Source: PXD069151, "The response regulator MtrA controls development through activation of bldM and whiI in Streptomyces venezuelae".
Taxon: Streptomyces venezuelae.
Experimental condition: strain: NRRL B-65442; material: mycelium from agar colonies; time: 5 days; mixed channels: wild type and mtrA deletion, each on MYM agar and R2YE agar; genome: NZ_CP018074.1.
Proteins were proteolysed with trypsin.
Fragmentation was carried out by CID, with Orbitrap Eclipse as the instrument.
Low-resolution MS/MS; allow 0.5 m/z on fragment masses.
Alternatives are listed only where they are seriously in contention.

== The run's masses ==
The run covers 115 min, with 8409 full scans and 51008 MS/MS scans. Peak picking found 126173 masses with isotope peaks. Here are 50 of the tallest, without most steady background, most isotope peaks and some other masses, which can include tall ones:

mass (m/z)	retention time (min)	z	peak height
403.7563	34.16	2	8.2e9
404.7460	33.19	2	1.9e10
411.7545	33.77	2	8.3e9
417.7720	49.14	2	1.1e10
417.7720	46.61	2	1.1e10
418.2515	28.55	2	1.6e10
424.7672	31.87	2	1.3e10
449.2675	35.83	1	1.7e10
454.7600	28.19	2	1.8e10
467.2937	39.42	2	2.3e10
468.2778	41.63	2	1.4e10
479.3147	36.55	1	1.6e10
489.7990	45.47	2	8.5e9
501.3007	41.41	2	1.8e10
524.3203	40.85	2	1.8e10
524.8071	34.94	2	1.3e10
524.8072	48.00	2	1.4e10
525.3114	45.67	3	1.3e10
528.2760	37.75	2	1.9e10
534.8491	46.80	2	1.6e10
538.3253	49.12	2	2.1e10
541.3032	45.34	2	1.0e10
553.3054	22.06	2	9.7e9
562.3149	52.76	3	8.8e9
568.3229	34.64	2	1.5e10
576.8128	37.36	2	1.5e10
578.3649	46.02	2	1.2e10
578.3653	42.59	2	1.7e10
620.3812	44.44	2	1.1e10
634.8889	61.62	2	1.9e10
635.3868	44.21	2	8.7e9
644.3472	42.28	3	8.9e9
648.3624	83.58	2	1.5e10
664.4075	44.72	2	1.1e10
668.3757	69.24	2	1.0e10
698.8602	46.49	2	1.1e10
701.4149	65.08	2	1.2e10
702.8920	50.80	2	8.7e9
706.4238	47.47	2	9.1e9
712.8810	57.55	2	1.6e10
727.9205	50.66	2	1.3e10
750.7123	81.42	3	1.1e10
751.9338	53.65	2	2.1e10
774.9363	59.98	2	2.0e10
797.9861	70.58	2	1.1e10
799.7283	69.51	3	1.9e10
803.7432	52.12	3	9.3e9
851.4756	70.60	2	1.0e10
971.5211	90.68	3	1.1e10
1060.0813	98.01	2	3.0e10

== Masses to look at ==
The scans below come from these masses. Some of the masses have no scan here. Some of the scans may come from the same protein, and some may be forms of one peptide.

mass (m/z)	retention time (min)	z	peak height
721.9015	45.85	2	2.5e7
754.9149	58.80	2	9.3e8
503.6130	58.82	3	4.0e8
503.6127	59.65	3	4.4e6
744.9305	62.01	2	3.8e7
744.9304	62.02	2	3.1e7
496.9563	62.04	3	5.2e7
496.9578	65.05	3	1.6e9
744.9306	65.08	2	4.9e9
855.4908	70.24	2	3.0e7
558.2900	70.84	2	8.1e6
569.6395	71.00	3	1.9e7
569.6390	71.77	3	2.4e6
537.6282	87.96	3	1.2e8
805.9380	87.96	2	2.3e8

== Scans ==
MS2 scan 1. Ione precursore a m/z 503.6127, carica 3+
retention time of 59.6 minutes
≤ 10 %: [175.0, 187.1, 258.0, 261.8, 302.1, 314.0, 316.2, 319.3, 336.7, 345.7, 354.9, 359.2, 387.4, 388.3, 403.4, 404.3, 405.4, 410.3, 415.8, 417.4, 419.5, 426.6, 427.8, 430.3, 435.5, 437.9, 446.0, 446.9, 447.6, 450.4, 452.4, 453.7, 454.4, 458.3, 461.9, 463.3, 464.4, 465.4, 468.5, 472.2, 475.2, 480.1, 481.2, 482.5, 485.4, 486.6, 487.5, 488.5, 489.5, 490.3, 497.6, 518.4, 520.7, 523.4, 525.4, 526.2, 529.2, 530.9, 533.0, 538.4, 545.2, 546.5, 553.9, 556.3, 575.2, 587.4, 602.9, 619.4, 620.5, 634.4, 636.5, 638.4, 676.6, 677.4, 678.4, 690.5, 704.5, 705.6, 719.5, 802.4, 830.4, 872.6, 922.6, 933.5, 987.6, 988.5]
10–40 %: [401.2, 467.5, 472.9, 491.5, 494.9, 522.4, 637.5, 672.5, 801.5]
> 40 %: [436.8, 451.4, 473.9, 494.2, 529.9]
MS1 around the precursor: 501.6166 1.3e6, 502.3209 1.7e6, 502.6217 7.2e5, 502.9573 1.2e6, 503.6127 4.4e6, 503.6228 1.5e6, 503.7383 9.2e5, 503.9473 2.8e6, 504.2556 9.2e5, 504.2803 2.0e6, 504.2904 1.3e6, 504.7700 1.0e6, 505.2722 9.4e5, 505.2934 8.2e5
Ions assigned:
ion	m/z
y4-H2O(2+)	345.7
y4(2+)	354.9
b4(2+)	401.2
y5(2+)	419.5
b5(2+)	436.8
y1	451.4
y1 13C	452.4
b6(2+)	494.2
y2	522.4
y2 13C	523.4
b2	525.4
b2 13C	526.2
b7(2+)	529.9
y3-H2O	619.4
y3-H2O 13C	620.5
y3	637.5
y3 13C	638.4
b3	672.5
b4	801.5
b4 13C	802.4
b5	872.6
b6	987.6
b6 13C	988.5
Call: (tmtpro)-GYFEADAK(tmtpro) [confident]
Protein: Valine--tRNA ligase (valS, A0A5P2DHV2)

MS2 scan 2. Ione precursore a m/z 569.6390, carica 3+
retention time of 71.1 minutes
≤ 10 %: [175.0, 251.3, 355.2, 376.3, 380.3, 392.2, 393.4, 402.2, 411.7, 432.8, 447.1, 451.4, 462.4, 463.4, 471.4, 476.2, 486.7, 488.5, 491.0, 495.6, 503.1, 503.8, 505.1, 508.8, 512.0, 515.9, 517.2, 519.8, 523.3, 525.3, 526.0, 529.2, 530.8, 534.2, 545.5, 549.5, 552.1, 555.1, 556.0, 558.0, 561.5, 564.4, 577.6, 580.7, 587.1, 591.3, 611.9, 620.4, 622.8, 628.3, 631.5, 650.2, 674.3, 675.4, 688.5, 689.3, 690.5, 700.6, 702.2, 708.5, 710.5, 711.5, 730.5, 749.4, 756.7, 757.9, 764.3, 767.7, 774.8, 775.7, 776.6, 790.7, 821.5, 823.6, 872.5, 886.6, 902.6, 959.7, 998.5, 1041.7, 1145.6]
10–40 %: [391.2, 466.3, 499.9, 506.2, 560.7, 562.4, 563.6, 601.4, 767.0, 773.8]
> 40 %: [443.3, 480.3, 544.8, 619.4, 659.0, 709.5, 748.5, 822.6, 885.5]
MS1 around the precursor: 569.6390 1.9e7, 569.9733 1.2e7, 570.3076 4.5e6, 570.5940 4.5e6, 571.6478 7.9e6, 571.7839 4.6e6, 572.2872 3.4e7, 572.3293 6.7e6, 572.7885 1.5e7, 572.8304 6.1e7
Ions assigned:
ion	m/z
y3	391.2
y3 13C	392.2
y7(2+)	443.3
b6(2+)	480.3
y8(2+)	499.9
y4	506.2
b7(2+)	544.8
b3	562.4
b8(2+) or y5-H2O	601.4
y5	619.4
y5 13C	620.4
b9(2+)	659.0
b4 or b10(2+)	709.5
y6	748.5
y6 13C	749.4
b11(2+)	767.0
b5	822.6
b5 13C	823.6
y7	885.5
y7 13C	886.6
b6	959.7
y8	998.5
y9	1145.6
Call: (tmtpro)-ASVFLHELDTDR [confident]
Protein: protein-serine/threonine phosphatase (DEJ51_29445, A0A5P2DRF3)

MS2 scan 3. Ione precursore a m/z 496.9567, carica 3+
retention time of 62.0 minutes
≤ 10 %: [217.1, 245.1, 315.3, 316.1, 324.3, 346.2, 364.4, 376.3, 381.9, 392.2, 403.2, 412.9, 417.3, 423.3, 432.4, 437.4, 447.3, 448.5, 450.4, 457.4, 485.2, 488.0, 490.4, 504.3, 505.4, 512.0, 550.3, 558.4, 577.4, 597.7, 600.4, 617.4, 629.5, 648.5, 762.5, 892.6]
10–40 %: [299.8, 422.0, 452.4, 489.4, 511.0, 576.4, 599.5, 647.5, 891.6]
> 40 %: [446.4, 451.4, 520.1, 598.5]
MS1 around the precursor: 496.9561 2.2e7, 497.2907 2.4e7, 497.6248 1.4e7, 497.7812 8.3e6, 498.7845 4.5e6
Ions assigned:
ion	m/z
y2(2+)	299.8
b4-H2O(2+)	315.3
b1	376.3
b5(2+)	381.9
y4-H2O(2+)	412.9
y4(2+)	422.0
b6-H2O(2+)	437.4
b6(2+)	446.4
y1	451.4
y1 13C	452.4
y5(2+)	457.4
b2	489.4
b2 13C	490.4
b7-H2O(2+)	511.0
b7(2+)	520.1
b3-H2O	558.4
b3	576.4
b3 13C	577.4
y2	598.5
y2 13C	599.5
b4	647.5
b4 13C	648.5
b5	762.5
b6	891.6
b6 13C	892.6
Call: (tmtpro)-ALSADEFK(tmtpro) [confident]
Protein: Large ribosomal subunit protein uL10 (rplJ, A0A5P2BYG4)

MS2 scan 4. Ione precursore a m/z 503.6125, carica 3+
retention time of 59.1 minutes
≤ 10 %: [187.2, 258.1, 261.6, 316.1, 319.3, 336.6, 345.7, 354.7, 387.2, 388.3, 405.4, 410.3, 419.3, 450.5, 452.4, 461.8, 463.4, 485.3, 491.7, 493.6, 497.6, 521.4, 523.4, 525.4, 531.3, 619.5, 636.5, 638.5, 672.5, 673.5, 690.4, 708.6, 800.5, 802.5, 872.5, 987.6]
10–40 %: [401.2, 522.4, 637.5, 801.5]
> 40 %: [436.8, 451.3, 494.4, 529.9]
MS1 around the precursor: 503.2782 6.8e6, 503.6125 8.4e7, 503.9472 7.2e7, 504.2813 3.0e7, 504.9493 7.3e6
Same precursor as scan 1. The peaks in common include scan 1's b6, b6(2+), b7(2+), y1, y2, y3, y4(2+) and y5(2+).
Ions assigned:
ion	m/z
y3(2+)	319.3
y4-H2O(2+)	345.7
y4(2+)	354.7
b4(2+)	401.2
y5-H2O(2+)	410.3
y5(2+)	419.3
b5(2+)	436.8
y1	451.3
y1 13C	452.4
b6-H2O(2+)	485.3
b6(2+)	494.4
y2	522.4
y2 13C	523.4
b2	525.4
b7(2+)	529.9
y3-H2O	619.5
y3	637.5
y3 13C	638.5
b3	672.5
b3 13C	673.5
y4-H2O	690.4
b4	801.5
b4 13C	802.5
b5	872.5
b6	987.6
Call: (tmtpro)-GYFEADAK(tmtpro) [confident]
Protein: Valine--tRNA ligase (valS, A0A5P2DHV2)

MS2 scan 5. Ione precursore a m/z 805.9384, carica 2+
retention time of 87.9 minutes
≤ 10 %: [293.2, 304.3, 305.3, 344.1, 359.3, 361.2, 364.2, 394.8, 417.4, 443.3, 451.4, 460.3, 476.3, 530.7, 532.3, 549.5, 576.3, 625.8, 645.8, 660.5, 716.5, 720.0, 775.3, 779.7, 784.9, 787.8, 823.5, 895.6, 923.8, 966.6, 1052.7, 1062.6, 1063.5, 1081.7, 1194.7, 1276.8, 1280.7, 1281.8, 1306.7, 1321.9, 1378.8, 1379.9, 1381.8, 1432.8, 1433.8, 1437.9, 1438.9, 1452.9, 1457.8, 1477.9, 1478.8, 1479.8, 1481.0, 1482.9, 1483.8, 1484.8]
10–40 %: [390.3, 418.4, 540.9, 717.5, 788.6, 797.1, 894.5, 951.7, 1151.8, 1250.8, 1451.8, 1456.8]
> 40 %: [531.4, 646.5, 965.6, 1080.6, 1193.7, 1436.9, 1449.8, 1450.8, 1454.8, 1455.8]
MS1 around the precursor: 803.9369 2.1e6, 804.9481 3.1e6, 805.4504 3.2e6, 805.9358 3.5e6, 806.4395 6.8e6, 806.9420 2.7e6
Ions assigned:
ion	m/z
y3	361.2
a1	390.3
b1	418.4
y4	460.3
y5	531.4
y5 13C	532.3
y10(2+)	540.9
b3	646.5
y6	660.5
b4	717.5
b5	788.6
parent-H2O(2+)	797.1
y7	823.5
y8	894.5
y8 13C	895.6
b6	951.7
y9	965.6
y9 13C	966.6
y10	1080.6
y10 13C	1081.7
b8	1151.8
y11	1193.7
y11 13C	1194.7
b9	1250.8
b10	1321.9
b11	1436.9
b11 13C	1437.9
Call: (tmtpro)-LLDAAYEAVADR [confident]
Protein: TetR family transcriptional regulator (DEJ46_33365, A0A5P2AYS4)

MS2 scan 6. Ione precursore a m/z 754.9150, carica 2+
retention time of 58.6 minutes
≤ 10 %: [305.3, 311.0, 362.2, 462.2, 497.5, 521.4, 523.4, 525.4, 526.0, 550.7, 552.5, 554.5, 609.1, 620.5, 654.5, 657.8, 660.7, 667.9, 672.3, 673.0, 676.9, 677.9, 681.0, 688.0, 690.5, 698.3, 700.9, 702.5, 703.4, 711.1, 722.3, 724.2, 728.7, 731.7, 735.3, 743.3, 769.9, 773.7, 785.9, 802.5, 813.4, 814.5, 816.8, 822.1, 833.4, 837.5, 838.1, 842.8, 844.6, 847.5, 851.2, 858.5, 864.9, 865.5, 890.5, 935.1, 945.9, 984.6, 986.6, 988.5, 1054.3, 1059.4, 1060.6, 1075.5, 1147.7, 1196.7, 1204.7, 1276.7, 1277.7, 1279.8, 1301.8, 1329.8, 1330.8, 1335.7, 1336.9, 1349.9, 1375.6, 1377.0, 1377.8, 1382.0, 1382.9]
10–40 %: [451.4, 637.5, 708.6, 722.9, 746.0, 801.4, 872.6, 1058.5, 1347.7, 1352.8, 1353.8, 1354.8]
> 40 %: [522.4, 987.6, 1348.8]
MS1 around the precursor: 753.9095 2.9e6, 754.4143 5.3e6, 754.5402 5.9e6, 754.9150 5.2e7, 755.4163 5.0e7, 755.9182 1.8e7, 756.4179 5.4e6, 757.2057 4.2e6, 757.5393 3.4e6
Same neutral mass as scan 4, at another charge. Recurring here: scan 4's b2, b3, b4, b5, b6, y1, y2 and y3.
Ions assigned:
ion	m/z
b1	362.2
y1	451.4
y2	522.4
y2 13C	523.4
b2	525.4
y3-NH3	620.5
y3	637.5
b3	672.3
y4	708.6
parent-H2O(2+)	746.0
b4	801.4
b4 13C	802.5
y5	837.5
b5	872.6
y6	984.6
b6	987.6
b6 13C	988.5
b7	1058.5
b7 13C	1059.4
y7	1147.7
Call: (tmtpro)-GYFEADAK(tmtpro) [confident]
Protein: Valine--tRNA ligase (valS, A0A5P2DHV2)

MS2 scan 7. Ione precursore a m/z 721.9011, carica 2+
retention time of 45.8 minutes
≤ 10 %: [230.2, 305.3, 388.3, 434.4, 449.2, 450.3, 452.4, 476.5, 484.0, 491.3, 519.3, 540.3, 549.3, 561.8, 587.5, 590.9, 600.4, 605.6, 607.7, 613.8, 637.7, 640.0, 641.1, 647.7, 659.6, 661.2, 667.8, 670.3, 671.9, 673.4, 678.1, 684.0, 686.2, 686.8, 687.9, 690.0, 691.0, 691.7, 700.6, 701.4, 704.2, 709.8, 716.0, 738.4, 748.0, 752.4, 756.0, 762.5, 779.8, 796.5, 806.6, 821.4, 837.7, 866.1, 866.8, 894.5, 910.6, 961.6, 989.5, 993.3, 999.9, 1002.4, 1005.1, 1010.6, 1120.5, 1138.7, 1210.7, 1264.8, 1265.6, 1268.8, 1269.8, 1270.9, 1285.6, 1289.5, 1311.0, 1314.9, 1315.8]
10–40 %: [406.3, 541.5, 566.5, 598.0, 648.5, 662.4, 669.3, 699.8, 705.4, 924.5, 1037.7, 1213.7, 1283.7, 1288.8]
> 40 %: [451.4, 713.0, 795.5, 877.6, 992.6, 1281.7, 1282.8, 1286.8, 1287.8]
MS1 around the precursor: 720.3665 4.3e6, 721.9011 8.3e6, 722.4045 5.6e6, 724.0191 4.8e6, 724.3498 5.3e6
Ions assigned:
ion	m/z
b1	406.3
y1-NH3	434.4
y1	451.4
y1 13C	452.4
y7(2+) or b2	519.3
y2	566.5
b3	648.5
b4	705.4
parent-H2O(2+)	713.0
y4	738.4
b5	762.5
y5	795.5
y5 13C	796.5
b6	877.6
y6	924.5
b7	992.6
y7	1037.7
Call: (tmtpro)-TLEGGDDK(tmtpro) [confident]
Protein: Small ribosomal subunit protein bS16 (rpsP, A0A5P1ZS86)

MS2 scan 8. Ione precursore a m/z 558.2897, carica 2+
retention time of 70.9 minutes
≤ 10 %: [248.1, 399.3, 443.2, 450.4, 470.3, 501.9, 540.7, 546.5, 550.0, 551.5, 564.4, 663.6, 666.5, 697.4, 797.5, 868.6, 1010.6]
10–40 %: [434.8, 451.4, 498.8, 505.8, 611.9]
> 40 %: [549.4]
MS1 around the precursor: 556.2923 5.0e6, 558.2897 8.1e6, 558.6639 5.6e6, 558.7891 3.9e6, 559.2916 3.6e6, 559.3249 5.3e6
Ions assigned:
ion	m/z
parent-H2O(2+)	549.4
b3	666.5
b4	797.5
b5	868.6
Call: (tmtpro)-FVDMAQT [leaning]
Protein: Replicative DNA helicase (DEJ49_18105, A0A5P2CK09), if the peptide is right

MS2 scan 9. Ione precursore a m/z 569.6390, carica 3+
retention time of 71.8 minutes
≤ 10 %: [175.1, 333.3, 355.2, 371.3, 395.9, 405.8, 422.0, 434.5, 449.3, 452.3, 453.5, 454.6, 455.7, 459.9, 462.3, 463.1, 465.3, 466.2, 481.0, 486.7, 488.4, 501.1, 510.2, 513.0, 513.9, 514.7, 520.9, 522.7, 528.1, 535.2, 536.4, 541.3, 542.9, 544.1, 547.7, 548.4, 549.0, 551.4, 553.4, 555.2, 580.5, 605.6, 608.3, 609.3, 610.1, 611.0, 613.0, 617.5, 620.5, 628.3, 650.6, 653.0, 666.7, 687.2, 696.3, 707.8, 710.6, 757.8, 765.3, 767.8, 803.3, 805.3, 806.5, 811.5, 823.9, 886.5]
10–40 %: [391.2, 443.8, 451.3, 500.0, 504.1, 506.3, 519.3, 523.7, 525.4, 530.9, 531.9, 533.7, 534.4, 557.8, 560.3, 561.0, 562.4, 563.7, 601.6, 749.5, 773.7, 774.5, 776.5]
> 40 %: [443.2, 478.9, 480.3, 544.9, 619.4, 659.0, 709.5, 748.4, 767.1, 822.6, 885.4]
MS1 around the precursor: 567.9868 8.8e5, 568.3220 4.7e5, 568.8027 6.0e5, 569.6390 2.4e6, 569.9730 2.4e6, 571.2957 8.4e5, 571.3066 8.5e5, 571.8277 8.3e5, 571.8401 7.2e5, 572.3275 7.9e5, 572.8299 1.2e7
Same precursor as scan 2. Shared peaks include that scan's b11(2+), y3, y4, y5, y6, y7, y7(2+) and y8(2+).
Ions assigned:
ion	m/z
y1	175.1
y3	391.2
y7(2+)	443.2
b6(2+)	480.3
y8(2+)	500.0
y4	506.3
a3	534.4
b7(2+)	544.9
b3	562.4
parent-H2O(3+)	563.7
b8(2+)	601.6
y5	619.4
y5 13C	620.5
b9(2+)	659.0
b4 or b10(2+)	709.5
y6	748.4
y6 13C	749.5
b11(2+)	767.1
b5	822.6
y7	885.4
y7 13C	886.5
Call: (tmtpro)-ASVFLHELDTDR [confident]
Protein: protein-serine/threonine phosphatase (DEJ51_29445, A0A5P2DRF3)

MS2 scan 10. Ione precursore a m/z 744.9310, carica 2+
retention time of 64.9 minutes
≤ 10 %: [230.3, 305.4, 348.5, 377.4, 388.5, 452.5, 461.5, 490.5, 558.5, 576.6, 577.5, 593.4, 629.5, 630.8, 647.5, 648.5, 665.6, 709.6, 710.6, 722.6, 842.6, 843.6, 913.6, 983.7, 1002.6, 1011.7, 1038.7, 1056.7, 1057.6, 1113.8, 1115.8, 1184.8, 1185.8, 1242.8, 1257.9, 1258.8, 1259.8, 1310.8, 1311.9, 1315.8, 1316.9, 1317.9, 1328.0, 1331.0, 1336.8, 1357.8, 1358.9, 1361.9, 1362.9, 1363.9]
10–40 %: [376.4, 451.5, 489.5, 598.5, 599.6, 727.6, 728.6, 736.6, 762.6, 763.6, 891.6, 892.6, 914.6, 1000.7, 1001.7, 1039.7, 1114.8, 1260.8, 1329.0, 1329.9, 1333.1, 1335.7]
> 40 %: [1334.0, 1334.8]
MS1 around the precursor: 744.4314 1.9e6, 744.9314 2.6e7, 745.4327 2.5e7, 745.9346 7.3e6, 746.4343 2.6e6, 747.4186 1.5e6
Same neutral mass as scan 3, in a different charge state, but 3 min later. Recurring here: that scan's b1, b2, b3, b4, b5, b6, y1 and y2.
Ions assigned:
ion	m/z
a1	348.5
b1	376.4
b1 13C	377.4
y1	451.5
y1 13C	452.5
a2	461.5
b2	489.5
b3-H2O	558.5
b3	576.6
y2	598.5
b4-H2O	629.5
b4	647.5
y3-H2O	709.6
y3-NH3	710.6
y3	727.6
b5	762.6
y4	842.6
b6	891.6
y5	913.6
y6	1000.7
b7	1038.7
y7	1113.8
Call: (tmtpro)-ALSADEFK(tmtpro) [confident]
Protein: Large ribosomal subunit protein uL10 (rplJ, A0A5P2BYG4)

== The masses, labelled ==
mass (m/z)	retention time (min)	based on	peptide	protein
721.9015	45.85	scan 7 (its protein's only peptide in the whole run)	(tmtpro)-TLEGGDDK(tmtpro)	rpsP (rests on one peptide)
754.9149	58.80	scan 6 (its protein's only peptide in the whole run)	(tmtpro)-GYFEADAK(tmtpro)	valS (rests on one peptide)
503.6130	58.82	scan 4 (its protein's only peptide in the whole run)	(tmtpro)-GYFEADAK(tmtpro)	valS (rests on one peptide)
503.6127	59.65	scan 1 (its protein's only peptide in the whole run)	(tmtpro)-GYFEADAK(tmtpro)	valS (rests on one peptide)
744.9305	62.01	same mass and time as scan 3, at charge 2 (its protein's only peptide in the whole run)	(tmtpro)-ALSADEFK(tmtpro)	rplJ (rests on one peptide)
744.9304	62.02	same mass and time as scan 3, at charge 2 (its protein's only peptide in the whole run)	(tmtpro)-ALSADEFK(tmtpro)	rplJ (rests on one peptide)
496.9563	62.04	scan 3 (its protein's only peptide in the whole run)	(tmtpro)-ALSADEFK(tmtpro)	rplJ (rests on one peptide)
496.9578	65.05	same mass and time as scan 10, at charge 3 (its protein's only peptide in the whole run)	(tmtpro)-ALSADEFK(tmtpro)	rplJ (rests on one peptide)
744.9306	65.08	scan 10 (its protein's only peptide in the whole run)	(tmtpro)-ALSADEFK(tmtpro)	rplJ (rests on one peptide)
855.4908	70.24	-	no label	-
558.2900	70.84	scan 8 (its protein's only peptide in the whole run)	(tmtpro)-FVDMAQT (uncertain)	Replicative DNA helicase (A0A5P2CK09), if the peptide is right (rests on one peptide)
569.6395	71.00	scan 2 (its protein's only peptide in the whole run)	(tmtpro)-ASVFLHELDTDR	protein-serine/threonine phosphatase (A0A5P2DRF3) (rests on one peptide)
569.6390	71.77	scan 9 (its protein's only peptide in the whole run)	(tmtpro)-ASVFLHELDTDR	protein-serine/threonine phosphatase (A0A5P2DRF3) (rests on one peptide)
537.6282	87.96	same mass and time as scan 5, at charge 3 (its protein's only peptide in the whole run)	(tmtpro)-LLDAAYEAVADR	TetR family transcriptional regulator (A0A5P2AYS4) (rests on one peptide)
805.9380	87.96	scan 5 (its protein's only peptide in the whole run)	(tmtpro)-LLDAAYEAVADR	TetR family transcriptional regulator (A0A5P2AYS4) (rests on one peptide)